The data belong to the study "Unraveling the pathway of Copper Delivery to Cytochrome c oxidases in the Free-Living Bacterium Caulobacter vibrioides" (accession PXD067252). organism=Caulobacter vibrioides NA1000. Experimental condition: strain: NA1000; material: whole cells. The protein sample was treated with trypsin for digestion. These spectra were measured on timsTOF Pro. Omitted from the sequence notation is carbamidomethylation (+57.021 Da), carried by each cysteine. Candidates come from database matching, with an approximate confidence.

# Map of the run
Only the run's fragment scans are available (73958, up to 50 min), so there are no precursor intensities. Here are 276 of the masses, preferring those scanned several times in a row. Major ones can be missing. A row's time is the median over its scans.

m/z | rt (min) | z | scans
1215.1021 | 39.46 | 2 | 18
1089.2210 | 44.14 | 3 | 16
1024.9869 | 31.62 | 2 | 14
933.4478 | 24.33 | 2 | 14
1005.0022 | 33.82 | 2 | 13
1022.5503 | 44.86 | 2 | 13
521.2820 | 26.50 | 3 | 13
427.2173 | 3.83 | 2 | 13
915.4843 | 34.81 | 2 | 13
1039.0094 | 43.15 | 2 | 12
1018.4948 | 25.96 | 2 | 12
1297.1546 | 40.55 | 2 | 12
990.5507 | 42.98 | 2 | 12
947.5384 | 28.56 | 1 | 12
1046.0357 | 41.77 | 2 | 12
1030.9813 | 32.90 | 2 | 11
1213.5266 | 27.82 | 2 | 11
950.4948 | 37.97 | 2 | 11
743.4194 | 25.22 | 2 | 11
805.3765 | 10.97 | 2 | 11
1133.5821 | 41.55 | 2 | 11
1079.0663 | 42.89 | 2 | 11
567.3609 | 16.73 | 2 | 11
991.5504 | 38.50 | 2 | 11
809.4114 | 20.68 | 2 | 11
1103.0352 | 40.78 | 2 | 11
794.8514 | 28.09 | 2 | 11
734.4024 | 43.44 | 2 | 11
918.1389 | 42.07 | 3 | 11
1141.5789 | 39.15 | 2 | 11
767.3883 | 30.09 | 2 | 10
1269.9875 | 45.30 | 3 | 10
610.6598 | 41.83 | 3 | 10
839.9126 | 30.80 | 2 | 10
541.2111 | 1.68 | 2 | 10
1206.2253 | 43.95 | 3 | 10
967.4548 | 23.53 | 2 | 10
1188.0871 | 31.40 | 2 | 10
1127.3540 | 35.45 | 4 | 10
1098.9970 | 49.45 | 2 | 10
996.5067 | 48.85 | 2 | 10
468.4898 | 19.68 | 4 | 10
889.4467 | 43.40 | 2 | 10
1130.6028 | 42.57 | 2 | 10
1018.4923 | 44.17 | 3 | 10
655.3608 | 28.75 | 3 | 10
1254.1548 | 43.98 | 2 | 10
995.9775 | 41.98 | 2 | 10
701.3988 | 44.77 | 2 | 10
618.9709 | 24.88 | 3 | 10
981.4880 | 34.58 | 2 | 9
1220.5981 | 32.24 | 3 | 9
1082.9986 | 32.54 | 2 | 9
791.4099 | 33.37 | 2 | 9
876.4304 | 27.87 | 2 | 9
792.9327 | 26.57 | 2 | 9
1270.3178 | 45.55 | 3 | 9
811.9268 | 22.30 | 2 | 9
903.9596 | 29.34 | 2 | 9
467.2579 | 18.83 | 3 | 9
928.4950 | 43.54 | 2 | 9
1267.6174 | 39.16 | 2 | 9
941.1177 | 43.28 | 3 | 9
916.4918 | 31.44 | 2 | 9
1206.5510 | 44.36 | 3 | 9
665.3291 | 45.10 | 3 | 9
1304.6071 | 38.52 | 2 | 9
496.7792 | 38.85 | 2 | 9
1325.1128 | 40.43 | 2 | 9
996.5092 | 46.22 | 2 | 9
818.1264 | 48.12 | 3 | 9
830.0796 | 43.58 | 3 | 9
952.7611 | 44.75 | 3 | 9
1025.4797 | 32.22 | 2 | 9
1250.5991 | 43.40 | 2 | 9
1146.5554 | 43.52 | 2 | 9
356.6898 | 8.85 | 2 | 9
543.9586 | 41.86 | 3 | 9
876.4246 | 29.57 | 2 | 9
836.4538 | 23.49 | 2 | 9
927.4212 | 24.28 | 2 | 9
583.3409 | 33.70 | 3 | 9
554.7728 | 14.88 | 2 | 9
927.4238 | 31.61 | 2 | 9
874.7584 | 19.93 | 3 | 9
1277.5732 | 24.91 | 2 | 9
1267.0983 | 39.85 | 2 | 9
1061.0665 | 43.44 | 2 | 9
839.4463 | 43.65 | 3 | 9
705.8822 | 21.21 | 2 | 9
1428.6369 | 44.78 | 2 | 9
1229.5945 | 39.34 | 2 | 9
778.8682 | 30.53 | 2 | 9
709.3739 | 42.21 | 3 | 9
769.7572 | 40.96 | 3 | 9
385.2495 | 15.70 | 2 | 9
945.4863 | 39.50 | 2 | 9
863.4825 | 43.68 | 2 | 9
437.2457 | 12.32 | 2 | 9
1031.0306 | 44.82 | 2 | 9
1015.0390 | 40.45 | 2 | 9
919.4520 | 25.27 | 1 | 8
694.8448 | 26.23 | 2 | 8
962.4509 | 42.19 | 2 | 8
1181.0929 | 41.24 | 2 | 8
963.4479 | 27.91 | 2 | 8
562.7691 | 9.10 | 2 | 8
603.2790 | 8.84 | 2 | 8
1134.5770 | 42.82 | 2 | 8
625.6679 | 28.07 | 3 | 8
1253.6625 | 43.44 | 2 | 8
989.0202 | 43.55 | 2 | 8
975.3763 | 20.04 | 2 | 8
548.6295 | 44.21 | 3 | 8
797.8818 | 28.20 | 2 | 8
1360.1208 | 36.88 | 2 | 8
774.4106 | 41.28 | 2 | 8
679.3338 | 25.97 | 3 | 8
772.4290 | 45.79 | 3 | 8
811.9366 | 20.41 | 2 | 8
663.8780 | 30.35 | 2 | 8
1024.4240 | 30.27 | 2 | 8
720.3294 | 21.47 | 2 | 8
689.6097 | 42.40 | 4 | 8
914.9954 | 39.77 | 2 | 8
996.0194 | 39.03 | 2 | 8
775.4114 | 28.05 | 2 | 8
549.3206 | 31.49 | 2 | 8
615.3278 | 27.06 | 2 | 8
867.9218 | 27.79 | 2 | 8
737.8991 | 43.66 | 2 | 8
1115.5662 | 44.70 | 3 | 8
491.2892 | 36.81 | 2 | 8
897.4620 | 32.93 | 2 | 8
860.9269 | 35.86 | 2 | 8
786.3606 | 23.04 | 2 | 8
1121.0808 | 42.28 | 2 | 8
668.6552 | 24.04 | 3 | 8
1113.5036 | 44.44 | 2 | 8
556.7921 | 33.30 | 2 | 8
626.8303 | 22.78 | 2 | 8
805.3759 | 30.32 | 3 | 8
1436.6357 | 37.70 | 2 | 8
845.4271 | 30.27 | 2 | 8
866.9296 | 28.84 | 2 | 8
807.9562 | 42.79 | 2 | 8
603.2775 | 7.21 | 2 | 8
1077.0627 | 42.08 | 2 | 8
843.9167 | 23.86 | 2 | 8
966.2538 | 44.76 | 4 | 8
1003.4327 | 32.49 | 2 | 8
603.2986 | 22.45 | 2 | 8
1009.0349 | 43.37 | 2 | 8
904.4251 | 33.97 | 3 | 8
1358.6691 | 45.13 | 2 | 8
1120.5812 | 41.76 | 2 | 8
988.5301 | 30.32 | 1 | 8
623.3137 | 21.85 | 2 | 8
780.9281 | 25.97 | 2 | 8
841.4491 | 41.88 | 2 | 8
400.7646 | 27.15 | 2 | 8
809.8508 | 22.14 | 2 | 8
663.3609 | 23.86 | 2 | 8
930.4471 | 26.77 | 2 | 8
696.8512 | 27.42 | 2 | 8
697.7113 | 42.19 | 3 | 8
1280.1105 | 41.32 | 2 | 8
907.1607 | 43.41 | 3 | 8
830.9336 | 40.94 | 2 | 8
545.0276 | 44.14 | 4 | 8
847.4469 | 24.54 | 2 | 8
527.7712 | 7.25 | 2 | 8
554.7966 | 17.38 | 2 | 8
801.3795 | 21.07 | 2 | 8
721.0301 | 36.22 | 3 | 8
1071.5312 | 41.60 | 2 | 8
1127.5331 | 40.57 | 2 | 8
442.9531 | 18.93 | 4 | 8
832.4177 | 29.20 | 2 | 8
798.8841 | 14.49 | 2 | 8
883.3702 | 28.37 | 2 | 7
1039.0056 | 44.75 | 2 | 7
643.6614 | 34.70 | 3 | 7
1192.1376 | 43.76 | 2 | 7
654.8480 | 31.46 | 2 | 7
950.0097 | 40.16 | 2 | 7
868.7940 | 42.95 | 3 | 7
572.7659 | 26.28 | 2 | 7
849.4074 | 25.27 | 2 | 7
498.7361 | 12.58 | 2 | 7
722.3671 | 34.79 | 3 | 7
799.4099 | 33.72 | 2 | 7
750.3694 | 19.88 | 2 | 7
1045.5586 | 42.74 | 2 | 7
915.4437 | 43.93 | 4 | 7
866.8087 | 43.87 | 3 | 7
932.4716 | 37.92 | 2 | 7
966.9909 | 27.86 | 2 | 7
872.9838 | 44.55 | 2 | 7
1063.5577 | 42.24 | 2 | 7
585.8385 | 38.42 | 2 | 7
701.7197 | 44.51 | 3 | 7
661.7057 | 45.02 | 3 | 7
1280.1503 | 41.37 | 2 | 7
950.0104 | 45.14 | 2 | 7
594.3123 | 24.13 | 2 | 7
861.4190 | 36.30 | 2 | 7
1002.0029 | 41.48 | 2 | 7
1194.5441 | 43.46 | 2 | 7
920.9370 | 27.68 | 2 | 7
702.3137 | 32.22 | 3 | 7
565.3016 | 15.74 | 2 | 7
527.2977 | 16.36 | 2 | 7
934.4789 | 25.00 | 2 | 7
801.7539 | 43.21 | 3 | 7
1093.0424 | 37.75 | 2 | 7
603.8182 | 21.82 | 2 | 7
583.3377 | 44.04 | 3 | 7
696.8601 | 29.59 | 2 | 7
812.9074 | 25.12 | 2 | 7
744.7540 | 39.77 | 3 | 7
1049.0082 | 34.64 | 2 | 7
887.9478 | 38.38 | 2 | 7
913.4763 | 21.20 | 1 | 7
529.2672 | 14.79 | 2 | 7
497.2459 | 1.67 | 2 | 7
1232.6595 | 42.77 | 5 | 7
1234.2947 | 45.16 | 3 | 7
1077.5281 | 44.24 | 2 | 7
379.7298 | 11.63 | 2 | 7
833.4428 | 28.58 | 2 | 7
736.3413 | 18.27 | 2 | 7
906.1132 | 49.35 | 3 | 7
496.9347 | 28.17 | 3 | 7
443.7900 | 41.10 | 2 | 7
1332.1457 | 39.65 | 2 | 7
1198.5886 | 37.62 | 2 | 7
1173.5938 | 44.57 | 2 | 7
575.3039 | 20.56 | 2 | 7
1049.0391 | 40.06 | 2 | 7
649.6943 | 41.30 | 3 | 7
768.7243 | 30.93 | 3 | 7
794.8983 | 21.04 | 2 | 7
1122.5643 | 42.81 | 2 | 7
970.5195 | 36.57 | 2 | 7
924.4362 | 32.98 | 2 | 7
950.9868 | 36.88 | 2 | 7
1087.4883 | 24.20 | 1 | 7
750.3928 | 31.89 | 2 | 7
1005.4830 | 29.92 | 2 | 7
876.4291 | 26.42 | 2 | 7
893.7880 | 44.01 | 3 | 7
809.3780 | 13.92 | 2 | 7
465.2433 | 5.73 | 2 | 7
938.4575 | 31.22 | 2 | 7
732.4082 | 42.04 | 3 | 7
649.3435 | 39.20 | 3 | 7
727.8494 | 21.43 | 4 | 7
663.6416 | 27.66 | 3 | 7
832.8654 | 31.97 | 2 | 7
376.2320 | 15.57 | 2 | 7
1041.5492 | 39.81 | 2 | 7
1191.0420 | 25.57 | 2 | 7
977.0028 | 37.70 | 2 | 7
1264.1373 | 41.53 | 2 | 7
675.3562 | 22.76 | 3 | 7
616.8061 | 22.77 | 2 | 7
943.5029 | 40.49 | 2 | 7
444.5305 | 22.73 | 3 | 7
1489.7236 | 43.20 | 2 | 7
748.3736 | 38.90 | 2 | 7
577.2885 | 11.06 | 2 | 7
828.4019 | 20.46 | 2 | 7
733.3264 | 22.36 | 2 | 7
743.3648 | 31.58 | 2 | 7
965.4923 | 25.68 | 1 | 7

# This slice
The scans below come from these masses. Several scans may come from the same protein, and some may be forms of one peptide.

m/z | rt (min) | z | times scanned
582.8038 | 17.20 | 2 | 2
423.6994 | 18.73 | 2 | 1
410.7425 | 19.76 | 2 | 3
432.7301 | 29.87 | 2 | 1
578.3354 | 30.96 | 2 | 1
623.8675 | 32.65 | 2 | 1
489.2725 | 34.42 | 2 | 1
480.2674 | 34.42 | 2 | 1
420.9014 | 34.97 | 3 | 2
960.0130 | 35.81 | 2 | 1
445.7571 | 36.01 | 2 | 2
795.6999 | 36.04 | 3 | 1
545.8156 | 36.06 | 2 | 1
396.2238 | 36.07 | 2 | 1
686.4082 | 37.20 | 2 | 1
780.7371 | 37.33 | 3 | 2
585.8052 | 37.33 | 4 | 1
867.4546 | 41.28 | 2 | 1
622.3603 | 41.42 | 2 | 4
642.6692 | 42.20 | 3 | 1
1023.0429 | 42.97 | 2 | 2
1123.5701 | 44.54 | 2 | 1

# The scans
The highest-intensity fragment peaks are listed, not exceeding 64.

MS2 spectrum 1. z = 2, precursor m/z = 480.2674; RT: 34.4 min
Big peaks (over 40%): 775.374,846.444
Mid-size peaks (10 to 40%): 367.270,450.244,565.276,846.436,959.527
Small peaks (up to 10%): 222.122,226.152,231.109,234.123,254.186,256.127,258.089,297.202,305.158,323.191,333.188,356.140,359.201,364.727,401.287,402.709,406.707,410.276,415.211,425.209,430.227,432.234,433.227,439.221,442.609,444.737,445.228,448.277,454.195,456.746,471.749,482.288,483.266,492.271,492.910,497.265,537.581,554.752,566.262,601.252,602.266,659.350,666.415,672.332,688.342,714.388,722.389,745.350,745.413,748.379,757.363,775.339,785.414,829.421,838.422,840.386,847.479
Candidates, best first:
#1 IVS[Dehydrated]LDQFR, probability 85%
Source protein: Adapter for ClpXP proteolysis of tmRNA-tagged proteins SspB (sspB, A0A0H3C8F2)
Peak labels: {"846.444": "y7", "565.276": "y4", "450.244": "y3", "959.527": "prec", "415.211": "y7-NH3++", "433.227": "y3-NH3", "785.414": "b7", "471.749": "prec-NH3++", "432.234": "y3-H2O", "254.186": "a3", "829.421": "y7-NH3", "305.158": "y2-NH3"}

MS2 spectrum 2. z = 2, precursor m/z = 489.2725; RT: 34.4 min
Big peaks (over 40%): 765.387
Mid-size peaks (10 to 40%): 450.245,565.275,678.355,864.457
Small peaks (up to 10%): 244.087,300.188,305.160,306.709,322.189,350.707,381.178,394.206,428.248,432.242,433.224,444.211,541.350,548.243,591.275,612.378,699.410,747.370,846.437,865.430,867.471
Compared with scan 1, the neutral mass is about 18.01 Da heavier. Recurring here: scan 1's y3 and y4. Shifted by that mass: that scan's y7 to 864.457.
Candidates, best first:
#1 IVSLDQFR, probability 99%
Source protein: Adapter for ClpXP proteolysis of tmRNA-tagged proteins SspB (sspB, A0A0H3C8F2)
Peak labels: {"765.387": "y6", "864.457": "y7", "678.355": "y5", "565.275": "y4", "450.245": "y3", "747.370": "y6-H2O", "548.243": "y4-NH3", "444.211": "internal-SLDQ", "433.224": "y3-NH3", "846.437": "y7-H2O", "322.189": "y2", "305.160": "y2-NH3", "300.188": "b3"}

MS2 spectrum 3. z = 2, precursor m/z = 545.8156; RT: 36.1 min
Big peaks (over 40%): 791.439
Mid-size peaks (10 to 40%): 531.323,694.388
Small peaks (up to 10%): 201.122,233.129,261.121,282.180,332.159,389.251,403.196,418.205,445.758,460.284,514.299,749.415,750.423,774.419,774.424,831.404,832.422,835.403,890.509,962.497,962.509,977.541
Candidates, best first:
#1 LSVPYAALTR, probability 99%
Source protein: Adapter for ClpXP proteolysis of tmRNA-tagged proteins SspB (sspB, A0A0H3C8F2)
Peak labels: {"791.439": "y7", "531.323": "y5", "694.388": "y6", "890.509": "y8", "977.541": "y9", "460.284": "y4", "261.121": "internal-PY", "233.129": "internal-PY-CO", "282.180": "b3-H2O", "403.196": "internal-PYAA", "445.758": "y8++", "332.159": "internal-PYA", "201.122": "b2", "389.251": "y3", "774.419": "y7-NH3", "514.299": "y5-NH3"}

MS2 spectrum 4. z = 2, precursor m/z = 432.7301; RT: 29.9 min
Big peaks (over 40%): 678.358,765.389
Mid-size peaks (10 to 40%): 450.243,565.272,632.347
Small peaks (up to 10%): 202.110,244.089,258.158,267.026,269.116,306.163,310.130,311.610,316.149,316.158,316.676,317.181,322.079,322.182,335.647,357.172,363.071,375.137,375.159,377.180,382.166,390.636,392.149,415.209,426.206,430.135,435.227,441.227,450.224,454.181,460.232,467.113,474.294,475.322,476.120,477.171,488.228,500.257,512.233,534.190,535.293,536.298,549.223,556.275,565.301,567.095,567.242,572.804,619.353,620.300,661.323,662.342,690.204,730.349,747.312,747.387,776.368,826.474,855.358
Compared with scan 2, this peptide measures about 113.08 Da lighter. The peaks in common include scan 2's y2, y3, y4, y5 and y6.
Candidates, best first:
#1 VSLDQFR, probability 99%
Source protein: Adapter for ClpXP proteolysis of tmRNA-tagged proteins SspB (sspB, A0A0H3C8F2)
Peak labels: {"765.389": "y6", "678.358": "y5", "565.272": "y4", "450.243": "y3", "747.387": "y6-H2O", "322.182": "y2", "316.149": "internal-SLD", "661.323": "y5-NH3"}

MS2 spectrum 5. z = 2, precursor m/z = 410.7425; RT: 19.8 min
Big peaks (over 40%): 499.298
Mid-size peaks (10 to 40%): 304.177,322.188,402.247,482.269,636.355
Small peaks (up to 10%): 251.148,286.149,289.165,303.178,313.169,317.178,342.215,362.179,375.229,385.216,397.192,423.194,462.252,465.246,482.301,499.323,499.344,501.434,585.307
Candidates, best first: no reliable match

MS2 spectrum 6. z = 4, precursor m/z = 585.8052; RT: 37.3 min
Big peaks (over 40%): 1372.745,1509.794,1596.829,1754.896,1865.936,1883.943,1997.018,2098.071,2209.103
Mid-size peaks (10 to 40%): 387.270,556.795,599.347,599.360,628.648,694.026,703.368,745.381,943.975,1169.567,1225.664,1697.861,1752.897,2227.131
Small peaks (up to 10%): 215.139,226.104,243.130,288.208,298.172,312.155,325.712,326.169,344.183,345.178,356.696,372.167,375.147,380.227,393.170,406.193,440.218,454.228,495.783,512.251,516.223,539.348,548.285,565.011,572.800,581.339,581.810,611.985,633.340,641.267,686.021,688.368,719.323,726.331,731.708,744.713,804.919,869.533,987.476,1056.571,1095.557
Candidates, best first:
#1 IETIEGTSHFLPMERPDLVR, probability 99%
Source protein: Alpha/beta hydrolase superfamily protein (CCNA_00360, A0A0H3C6M5)
Peak labels: {"1883.943": "y16", "1754.896": "y15", "1596.829": "y13", "1997.018": "y17", "2098.071": "y18", "1865.936": "y16-H2O", "1509.794": "y12", "1372.745": "y11", "2209.103": "y19-H2O", "2227.131": "y19", "1697.861": "y14", "556.795": "y9++", "1225.664": "y10", "628.648": "y16+++", "387.270": "y3", "599.347": "y5", "243.130": "b2", "372.167": "internal-SHF", "1095.557": "y9-NH3", "326.169": "b3-H2O", "344.183": "b3", "215.139": "a2", "375.147": "internal-EGTS", "548.285": "y9-NH3++", "581.339": "y5-H2O"}

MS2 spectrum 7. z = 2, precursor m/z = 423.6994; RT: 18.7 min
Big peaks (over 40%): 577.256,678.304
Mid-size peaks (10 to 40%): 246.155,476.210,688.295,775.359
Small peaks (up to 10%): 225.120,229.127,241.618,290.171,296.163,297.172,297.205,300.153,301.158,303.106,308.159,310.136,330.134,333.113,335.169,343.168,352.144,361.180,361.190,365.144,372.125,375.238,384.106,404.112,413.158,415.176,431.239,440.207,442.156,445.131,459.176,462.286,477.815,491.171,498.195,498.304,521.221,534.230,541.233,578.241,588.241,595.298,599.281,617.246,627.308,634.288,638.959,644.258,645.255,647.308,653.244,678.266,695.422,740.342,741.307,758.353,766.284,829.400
Candidates, best first:
#1 APTTDDAR, probability 99%
Source protein: Tryptophan synthase alpha chain (trpA, B8H661)
Peak labels: {"678.304": "y6", "577.256": "y5", "246.155": "y2", "775.359": "y7", "476.210": "y4", "361.180": "y3", "229.127": "y2-NH3", "343.168": "y3-H2O", "459.176": "y4-NH3", "300.153": "internal-PTT"}

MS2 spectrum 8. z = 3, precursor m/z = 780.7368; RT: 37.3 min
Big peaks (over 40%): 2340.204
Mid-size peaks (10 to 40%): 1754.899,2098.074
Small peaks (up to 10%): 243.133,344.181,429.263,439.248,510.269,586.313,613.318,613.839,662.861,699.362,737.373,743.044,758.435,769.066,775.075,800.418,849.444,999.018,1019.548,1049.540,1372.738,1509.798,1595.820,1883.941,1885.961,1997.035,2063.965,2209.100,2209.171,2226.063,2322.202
The same neutral mass as scan 6, at another charge and at about the same time. Recurring here: that scan's b2, b3, y11, y12, y15, y16, y17 and y18.
Candidates, best first:
#1 IETIEGTSHFLPMERPDLVR, probability 90%
Source protein: Alpha/beta hydrolase superfamily protein (CCNA_00360, A0A0H3C6M5)
Peak labels: {"2340.204": "prec", "1754.899": "y15", "2098.074": "y18", "1883.941": "y16", "1049.540": "y18++", "1997.035": "y17", "344.181": "b3", "2209.100": "y19-H2O", "586.313": "b5", "999.018": "y17++", "1372.738": "y11", "1509.798": "y12", "849.444": "y14++", "243.133": "b2", "743.044": "y19+++"}

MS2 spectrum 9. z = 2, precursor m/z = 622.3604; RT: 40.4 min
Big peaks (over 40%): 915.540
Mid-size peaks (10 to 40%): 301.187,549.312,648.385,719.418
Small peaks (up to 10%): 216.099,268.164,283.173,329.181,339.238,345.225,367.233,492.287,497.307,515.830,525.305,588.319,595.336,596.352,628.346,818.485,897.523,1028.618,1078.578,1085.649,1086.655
Candidates, best first:
#1 ASGLPVAVGFGIR, probability 99%
Source protein: Tryptophan synthase alpha chain (trpA, B8H661)
Peak labels: {"915.540": "y9", "719.418": "y7", "549.312": "y5", "301.187": "a4", "648.385": "y6", "818.485": "y8", "268.164": "internal-GLP", "525.305": "b6", "1028.618": "y10", "329.181": "b4", "345.225": "y3", "216.099": "b3", "492.287": "y4", "497.307": "a6", "367.233": "internal-GLPV", "1086.655": "y11 iso1", "1085.649": "y11"}

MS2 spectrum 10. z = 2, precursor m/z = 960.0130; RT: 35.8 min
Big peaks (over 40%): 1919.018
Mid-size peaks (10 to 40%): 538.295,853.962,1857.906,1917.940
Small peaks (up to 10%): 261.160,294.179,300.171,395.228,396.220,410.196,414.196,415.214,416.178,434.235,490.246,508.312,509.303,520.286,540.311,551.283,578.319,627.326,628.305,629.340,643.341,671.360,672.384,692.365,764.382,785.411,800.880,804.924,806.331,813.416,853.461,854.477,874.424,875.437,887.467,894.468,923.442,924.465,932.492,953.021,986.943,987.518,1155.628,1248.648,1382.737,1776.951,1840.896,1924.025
Candidates, best first:
#1 AAAPGGLPEPHHLYITFK, probability 90%
Source protein: Adapter for ClpXP proteolysis of tmRNA-tagged proteins SspB (sspB, A0A0H3C8F2)
Peak labels: {"1919.018": "prec", "538.295": "b7", "853.461": "y15++", "1776.951": "y16", "395.228": "y3", "813.416": "b16++", "804.924": "y14++", "294.179": "y2", "520.286": "b7-H2O", "764.382": "b9", "508.312": "y4", "578.319": "y9++", "1155.628": "y9", "1248.648": "b13"}

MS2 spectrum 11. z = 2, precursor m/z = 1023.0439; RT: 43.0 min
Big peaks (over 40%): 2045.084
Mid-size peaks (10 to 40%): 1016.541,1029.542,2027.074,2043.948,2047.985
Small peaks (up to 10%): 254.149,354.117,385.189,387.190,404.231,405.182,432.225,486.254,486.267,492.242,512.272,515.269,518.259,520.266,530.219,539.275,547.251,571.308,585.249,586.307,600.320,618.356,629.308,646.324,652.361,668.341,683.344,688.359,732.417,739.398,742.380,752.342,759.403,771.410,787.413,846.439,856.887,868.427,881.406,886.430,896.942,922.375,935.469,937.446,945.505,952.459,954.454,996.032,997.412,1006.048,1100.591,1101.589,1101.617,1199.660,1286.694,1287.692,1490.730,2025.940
Candidates, best first:
#1 QFGVDVISVAPGPVASGFAAR, probability 90%
Source protein: Short chain dehydrogenase (CCNA_02422, A0A0H3CAL7)
Peak labels: {"2045.084": "prec", "1016.541": "b10", "1029.542": "y11", "759.403": "b7", "742.380": "b7-NH3", "1101.589": "y12 iso1", "945.505": "b9", "646.324": "b6", "547.251": "b5", "1100.591": "y12", "530.219": "b5-NH3", "846.439": "b8", "1199.660": "y13", "1286.694": "y14", "432.225": "b4", "404.231": "a4", "600.320": "y13++", "254.149": "internal-GPV", "515.269": "y11++"}

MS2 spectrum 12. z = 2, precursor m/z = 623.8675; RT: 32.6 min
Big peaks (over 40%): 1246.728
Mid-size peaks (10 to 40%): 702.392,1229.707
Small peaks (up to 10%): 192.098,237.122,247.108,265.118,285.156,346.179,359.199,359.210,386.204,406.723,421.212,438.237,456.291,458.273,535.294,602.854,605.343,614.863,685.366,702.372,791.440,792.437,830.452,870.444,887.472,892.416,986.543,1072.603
Candidates, best first:
#1 RLSVPYAALTR, probability 60%
Source protein: Adapter for ClpXP proteolysis of tmRNA-tagged proteins SspB (sspB, A0A0H3C8F2), if the peptide is right
Peak labels: {"1246.728": "prec", "456.291": "b4", "1072.603": "b10", "614.863": "prec-H2O++", "792.437": "y7 iso1", "791.440": "y7"}

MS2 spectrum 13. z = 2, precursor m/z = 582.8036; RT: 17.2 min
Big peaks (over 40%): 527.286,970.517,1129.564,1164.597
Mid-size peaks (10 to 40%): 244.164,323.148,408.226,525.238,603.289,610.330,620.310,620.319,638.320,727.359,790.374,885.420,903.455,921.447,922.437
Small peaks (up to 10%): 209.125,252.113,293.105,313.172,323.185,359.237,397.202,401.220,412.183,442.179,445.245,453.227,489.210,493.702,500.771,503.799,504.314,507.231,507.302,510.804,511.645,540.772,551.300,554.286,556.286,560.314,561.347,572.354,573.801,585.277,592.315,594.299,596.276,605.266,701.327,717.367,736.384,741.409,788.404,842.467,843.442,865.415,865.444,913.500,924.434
Candidates, best first:
#1 GHGATTLPADPK, probability 99%
Source protein: Alpha/beta hydrolase superfamily protein (CCNA_00360, A0A0H3C6M5)
Peak labels: {"1164.597": "prec", "970.517": "y10", "527.286": "y5", "244.164": "y2", "638.320": "b7", "323.148": "b4", "610.330": "a7", "921.447": "b10", "525.238": "b6", "620.319": "b7-H2O", "741.409": "y7", "507.231": "b6-H2O", "913.500": "y9", "842.467": "y8", "717.367": "b8-H2O", "252.113": "b3", "788.404": "b9-H2O", "554.286": "y11++", "573.801": "prec-H2O++"}

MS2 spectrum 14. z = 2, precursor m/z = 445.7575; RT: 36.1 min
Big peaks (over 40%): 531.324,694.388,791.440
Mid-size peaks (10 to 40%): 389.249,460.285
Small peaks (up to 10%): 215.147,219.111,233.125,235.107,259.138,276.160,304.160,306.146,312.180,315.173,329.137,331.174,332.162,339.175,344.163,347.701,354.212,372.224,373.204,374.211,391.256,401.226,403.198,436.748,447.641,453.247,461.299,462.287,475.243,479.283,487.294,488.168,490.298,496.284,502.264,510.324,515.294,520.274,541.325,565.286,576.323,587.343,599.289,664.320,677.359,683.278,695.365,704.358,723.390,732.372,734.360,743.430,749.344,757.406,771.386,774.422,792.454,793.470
Compared with scan 3, this peptide measures about 200.12 Da lighter. The peaks in common include scan 3's y3, y4, y5, y6 and y7.
Candidates, best first:
#1 VPYAALTR, probability 99%
Source protein: Adapter for ClpXP proteolysis of tmRNA-tagged proteins SspB (sspB, A0A0H3C8F2)
Peak labels: {"694.388": "y6", "531.324": "y5", "791.440": "y7", "460.285": "y4", "389.249": "y3", "259.138": "y2-NH3", "332.162": "internal-PYA", "403.198": "internal-PYAA", "306.146": "internal-YAA", "774.422": "y7-NH3", "372.224": "y3-NH3", "235.107": "internal-YA", "436.748": "prec-H2O++", "347.701": "y6++", "502.264": "b5", "677.359": "y6-NH3"}

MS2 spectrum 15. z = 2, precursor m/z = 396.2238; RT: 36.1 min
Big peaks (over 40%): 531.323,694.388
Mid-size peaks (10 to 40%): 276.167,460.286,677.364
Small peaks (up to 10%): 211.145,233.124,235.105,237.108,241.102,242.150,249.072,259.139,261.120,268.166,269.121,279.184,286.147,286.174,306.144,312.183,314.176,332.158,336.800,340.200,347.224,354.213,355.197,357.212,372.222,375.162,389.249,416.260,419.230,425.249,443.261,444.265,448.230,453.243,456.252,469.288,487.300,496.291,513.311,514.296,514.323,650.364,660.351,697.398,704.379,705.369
Compared with scan 14, this peptide measures about 99.07 Da lighter. The peaks in common include that scan's y3, y4, y5 and y6.
Candidates, best first:
#1 PYAALTR, probability 99%
Source protein: Adapter for ClpXP proteolysis of tmRNA-tagged proteins SspB (sspB, A0A0H3C8F2)
Peak labels: {"531.323": "y5", "694.388": "y6", "460.286": "y4", "677.364": "y6-NH3", "276.167": "y2", "259.139": "y2-NH3", "306.144": "internal-YAA", "235.105": "internal-YA", "389.249": "y3", "372.222": "y3-NH3", "233.124": "a2", "514.296": "y5-NH3", "332.158": "b3", "513.311": "y5-H2O", "419.230": "internal-YAAL", "261.120": "b2", "443.261": "y4-NH3", "357.212": "internal-AALT", "286.174": "internal-ALT", "268.166": "internal-ALT-H2O"}

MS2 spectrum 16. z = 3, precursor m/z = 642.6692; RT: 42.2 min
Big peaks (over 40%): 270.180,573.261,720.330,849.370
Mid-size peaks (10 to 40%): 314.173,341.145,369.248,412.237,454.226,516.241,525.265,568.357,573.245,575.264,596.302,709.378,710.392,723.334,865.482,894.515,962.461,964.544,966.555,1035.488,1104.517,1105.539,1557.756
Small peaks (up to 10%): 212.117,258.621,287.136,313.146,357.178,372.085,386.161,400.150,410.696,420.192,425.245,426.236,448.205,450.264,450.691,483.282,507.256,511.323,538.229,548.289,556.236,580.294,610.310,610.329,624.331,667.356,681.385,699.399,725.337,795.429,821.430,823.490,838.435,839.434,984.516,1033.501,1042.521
Candidates, best first:
#1 VVAVPGGEIAALEFGPEDR, probability 99%
Source protein: Alpha/beta hydrolase superfamily protein (CCNA_00360, A0A0H3C6M5)
Peak labels: {"573.261": "y5", "720.330": "y6", "270.180": "b3", "849.370": "y7", "1557.756": "y15", "525.265": "internal-PGGEIA", "341.145": "internal-PGGE", "962.461": "y8", "1104.517": "y10", "516.241": "y4", "709.378": "b8", "454.226": "internal-PGGEI", "369.248": "b4", "964.544": "b11", "1033.501": "y9", "287.136": "y5++", "258.621": "y4++", "556.236": "y5-NH3", "357.178": "internal-GGEI"}

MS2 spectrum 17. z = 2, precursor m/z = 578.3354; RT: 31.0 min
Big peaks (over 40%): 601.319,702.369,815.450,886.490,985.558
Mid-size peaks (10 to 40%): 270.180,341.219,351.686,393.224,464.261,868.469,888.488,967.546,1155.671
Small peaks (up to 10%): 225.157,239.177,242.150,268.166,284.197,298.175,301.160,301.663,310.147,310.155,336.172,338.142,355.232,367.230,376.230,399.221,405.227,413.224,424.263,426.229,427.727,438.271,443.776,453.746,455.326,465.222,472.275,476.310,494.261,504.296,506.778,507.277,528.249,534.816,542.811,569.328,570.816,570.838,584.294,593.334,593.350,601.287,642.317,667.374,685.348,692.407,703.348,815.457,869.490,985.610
Candidates, best first:
#1 AVVALTHAFAR, probability 99%
Source protein: Short chain dehydrogenase (CCNA_02422, A0A0H3CAL7)
Peak labels: {"886.490": "y8", "985.558": "y9", "702.369": "y6", "815.450": "y7", "601.319": "y5", "341.219": "b4", "464.261": "y4", "270.180": "b3", "351.686": "y6++", "393.224": "y3", "967.546": "y9-H2O", "868.469": "y8-H2O", "569.328": "prec-H2O++", "284.197": "internal-VAL", "584.294": "y5-NH3", "692.407": "b7", "542.811": "y10++", "399.221": "y7-H2O++", "301.160": "y5++"}

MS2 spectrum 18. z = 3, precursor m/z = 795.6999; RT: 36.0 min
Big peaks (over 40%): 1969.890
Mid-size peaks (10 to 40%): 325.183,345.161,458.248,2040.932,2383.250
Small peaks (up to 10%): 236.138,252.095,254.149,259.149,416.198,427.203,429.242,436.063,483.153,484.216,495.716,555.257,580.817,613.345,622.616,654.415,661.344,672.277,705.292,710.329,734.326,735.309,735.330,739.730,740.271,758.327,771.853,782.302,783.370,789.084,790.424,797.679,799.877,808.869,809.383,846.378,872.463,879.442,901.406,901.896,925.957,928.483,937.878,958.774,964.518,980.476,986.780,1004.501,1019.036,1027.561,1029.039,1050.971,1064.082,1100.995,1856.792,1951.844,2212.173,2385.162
Candidates, best first:
#1 LACAPAWEASNYAAQAHDPWR, probability 90%
Source protein: Alpha/beta hydrolase superfamily protein (CCNA_00360, A0A0H3C6M5)
Peak labels: {"1969.890": "y17", "2040.932": "y18", "345.161": "b3", "458.248": "y3", "484.216": "internal-PAWE", "416.198": "b4", "710.329": "y5", "980.476": "y8", "555.257": "y4-H2O", "1100.995": "y19++", "735.330": "y13-NH3++", "901.406": "y15++", "734.326": "y19+++"}

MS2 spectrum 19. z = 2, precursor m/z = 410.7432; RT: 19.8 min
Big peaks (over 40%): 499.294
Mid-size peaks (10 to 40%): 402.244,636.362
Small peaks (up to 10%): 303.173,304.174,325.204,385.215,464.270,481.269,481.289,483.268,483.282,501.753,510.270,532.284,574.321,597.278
Candidates, best first: unassigned

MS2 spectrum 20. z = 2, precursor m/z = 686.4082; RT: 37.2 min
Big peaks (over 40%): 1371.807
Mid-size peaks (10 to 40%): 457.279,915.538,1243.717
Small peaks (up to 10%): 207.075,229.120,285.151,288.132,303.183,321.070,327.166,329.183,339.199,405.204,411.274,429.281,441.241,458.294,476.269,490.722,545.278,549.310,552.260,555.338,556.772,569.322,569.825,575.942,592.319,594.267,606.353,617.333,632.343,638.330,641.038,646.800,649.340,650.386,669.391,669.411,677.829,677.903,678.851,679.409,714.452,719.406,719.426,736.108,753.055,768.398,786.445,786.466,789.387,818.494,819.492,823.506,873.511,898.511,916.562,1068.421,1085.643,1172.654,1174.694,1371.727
Compared with scan 9, this peptide measures about 128.10 Da heavier. Shared peaks include that scan's y5, y7, y8, y9 and y11. Moved by the same mass: that scan's b4 to 457.279 (b5 here).
Candidates, best first:
#1 KASGLPVAVGFGIR, probability 90%
Source protein: Tryptophan synthase alpha chain (trpA, B8H661)
Peak labels: {"1371.807": "prec", "915.538": "y9", "457.279": "b5", "1243.717": "y13", "429.281": "a5", "329.183": "internal-ASGL", "719.426": "y7", "898.511": "y9-NH3", "549.310": "y5", "327.166": "b4-NH3", "819.492": "y8 iso1", "823.506": "b9", "818.494": "y8", "677.903": "prec-NH3++", "1085.643": "y11"}

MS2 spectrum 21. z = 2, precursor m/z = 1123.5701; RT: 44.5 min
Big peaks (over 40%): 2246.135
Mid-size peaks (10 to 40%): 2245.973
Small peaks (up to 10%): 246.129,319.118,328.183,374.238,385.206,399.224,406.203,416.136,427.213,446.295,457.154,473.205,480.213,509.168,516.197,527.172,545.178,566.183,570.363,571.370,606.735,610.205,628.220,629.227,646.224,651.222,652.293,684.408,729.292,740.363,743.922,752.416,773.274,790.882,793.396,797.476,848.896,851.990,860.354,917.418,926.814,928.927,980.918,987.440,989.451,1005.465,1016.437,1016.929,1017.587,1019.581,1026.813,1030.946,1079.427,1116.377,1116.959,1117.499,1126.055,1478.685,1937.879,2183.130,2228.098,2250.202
Candidates, best first:
#1 EGDQDTPIILM[Oxidation]GYLNPVLNK, probability 90%
Source protein: Tryptophan synthase alpha chain (trpA, B8H661)
Peak labels: {"2246.135": "prec", "646.224": "b6", "628.220": "b6-H2O", "797.476": "y7", "374.238": "y3", "684.408": "y6", "570.363": "y5", "527.172": "b5-H2O", "1017.587": "y9", "545.178": "b5", "743.922": "y13-NH3++"}

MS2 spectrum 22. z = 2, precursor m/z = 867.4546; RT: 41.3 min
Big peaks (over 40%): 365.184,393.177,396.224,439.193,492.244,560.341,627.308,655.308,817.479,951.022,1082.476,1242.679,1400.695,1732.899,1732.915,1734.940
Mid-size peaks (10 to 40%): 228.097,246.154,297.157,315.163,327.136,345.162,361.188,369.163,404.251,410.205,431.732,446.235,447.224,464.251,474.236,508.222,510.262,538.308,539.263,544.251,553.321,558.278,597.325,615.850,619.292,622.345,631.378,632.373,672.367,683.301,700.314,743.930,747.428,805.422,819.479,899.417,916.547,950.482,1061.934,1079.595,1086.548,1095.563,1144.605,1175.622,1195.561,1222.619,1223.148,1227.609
Candidates, best first:
#1 TSGFVYYVSVAGVTGVK, probability 99%
Source protein: Tryptophan synthase alpha chain (trpA, B8H661)
Peak labels: {"492.244": "b5", "655.308": "b6", "365.184": "a4", "393.177": "b4", "817.479": "y9", "560.341": "y6", "1242.679": "y12", "464.251": "a5", "916.547": "y10", "404.251": "y4", "410.205": "internal-FVY", "631.378": "y7", "228.097": "b3-H2O", "474.236": "b5-H2O"}

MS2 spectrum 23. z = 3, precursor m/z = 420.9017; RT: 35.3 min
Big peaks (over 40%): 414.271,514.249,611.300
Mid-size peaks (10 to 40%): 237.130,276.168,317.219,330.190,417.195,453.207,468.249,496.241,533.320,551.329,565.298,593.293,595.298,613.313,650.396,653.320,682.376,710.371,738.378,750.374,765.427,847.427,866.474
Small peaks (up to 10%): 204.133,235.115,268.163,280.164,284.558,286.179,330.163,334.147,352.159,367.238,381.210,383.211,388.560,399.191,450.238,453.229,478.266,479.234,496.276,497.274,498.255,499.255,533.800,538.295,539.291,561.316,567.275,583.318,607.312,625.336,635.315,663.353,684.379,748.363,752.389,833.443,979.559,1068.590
Candidates, best first:
#1 PPSLTDVHPLGK, probability 99%
Source protein: glutathione transferase (CCNA_03185, A0A0H3CBN5)
Peak labels: {"414.271": "y4", "611.300": "b6", "514.249": "internal-PSLTD", "866.474": "y8", "551.329": "y5", "710.371": "b7", "317.219": "y3", "650.396": "y6", "847.427": "b8", "417.195": "internal-SLTD", "276.168": "y5++", "682.376": "a7", "453.207": "internal-TDVH", "765.427": "y7", "593.293": "b6-H2O", "204.133": "y2", "533.800": "y10++", "478.266": "b5-H2O", "383.211": "y7++", "268.163": "internal-PLG", "330.163": "internal-LTD", "352.159": "internal-DVH", "496.276": "b5", "979.559": "y9"}

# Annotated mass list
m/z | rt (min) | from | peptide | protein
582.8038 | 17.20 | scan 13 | GHGATTLPADPK | Alpha/beta hydrolase superfamily protein (A0A0H3C6M5)
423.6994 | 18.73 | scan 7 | APTTDDAR | trpA
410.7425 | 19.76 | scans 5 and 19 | not assigned | -
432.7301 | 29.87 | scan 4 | VSLDQFR | sspB
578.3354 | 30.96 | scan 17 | AVVALTHAFAR | Short chain dehydrogenase (A0A0H3CAL7)
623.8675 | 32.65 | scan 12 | RLSVPYAALTR (uncertain) | sspB, if the peptide is right
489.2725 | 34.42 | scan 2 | IVSLDQFR | sspB
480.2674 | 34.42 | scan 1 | IVS[Dehydrated]LDQFR | sspB
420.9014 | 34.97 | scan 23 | PPSLTDVHPLGK | glutathione transferase (A0A0H3CBN5)
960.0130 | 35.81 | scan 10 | AAAPGGLPEPHHLYITFK | sspB
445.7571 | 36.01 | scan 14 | VPYAALTR | sspB
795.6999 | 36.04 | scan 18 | LACAPAWEASNYAAQAHDPWR | Alpha/beta hydrolase superfamily protein (A0A0H3C6M5)
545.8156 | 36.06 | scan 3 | LSVPYAALTR | sspB
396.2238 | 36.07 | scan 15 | PYAALTR | sspB
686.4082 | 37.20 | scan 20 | KASGLPVAVGFGIR | trpA
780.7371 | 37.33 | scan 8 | IETIEGTSHFLPMERPDLVR | Alpha/beta hydrolase superfamily protein (A0A0H3C6M5)
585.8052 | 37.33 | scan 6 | IETIEGTSHFLPMERPDLVR | Alpha/beta hydrolase superfamily protein (A0A0H3C6M5)
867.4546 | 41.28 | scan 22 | TSGFVYYVSVAGVTGVK | trpA
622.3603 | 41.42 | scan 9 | ASGLPVAVGFGIR | trpA
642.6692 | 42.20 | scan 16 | VVAVPGGEIAALEFGPEDR | Alpha/beta hydrolase superfamily protein (A0A0H3C6M5)
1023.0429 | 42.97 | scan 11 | QFGVDVISVAPGPVASGFAAR | Short chain dehydrogenase (A0A0H3CAL7)
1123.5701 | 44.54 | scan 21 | EGDQDTPIILM[Oxidation]GYLNPVLNK | trpA

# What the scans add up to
- Scans 1, 2, 3, 4, 10, 14 and 15: 6 peptides of Adapter for ClpXP proteolysis of tmRNA-tagged proteins SspB (sspB, A0A0H3C8F2). These scans cover residues 32-49, 100-109 and 153-160 of its 162 residues. Scan 12 may belong here too.
- Scans 6, 8, 13, 16 and 18: 4 peptides of Alpha/beta hydrolase superfamily protein (CCNA_00360, A0A0H3C6M5). These scans cover residues 13-31, 68-79, 213-233 and 268-287 of its 296 residues.
- Scans 7, 9, 20, 21 and 22: 5 peptides of Tryptophan synthase alpha chain (trpA, B8H661). These scans cover residues 92-111, 157-164, 172-188 and 204-217 of its 275 residues.
- Scans 11 and 17: 2 peptides of Short chain dehydrogenase (CCNA_02422, A0A0H3CAL7). These scans cover residues 123-133 and 181-201 of its 275 residues.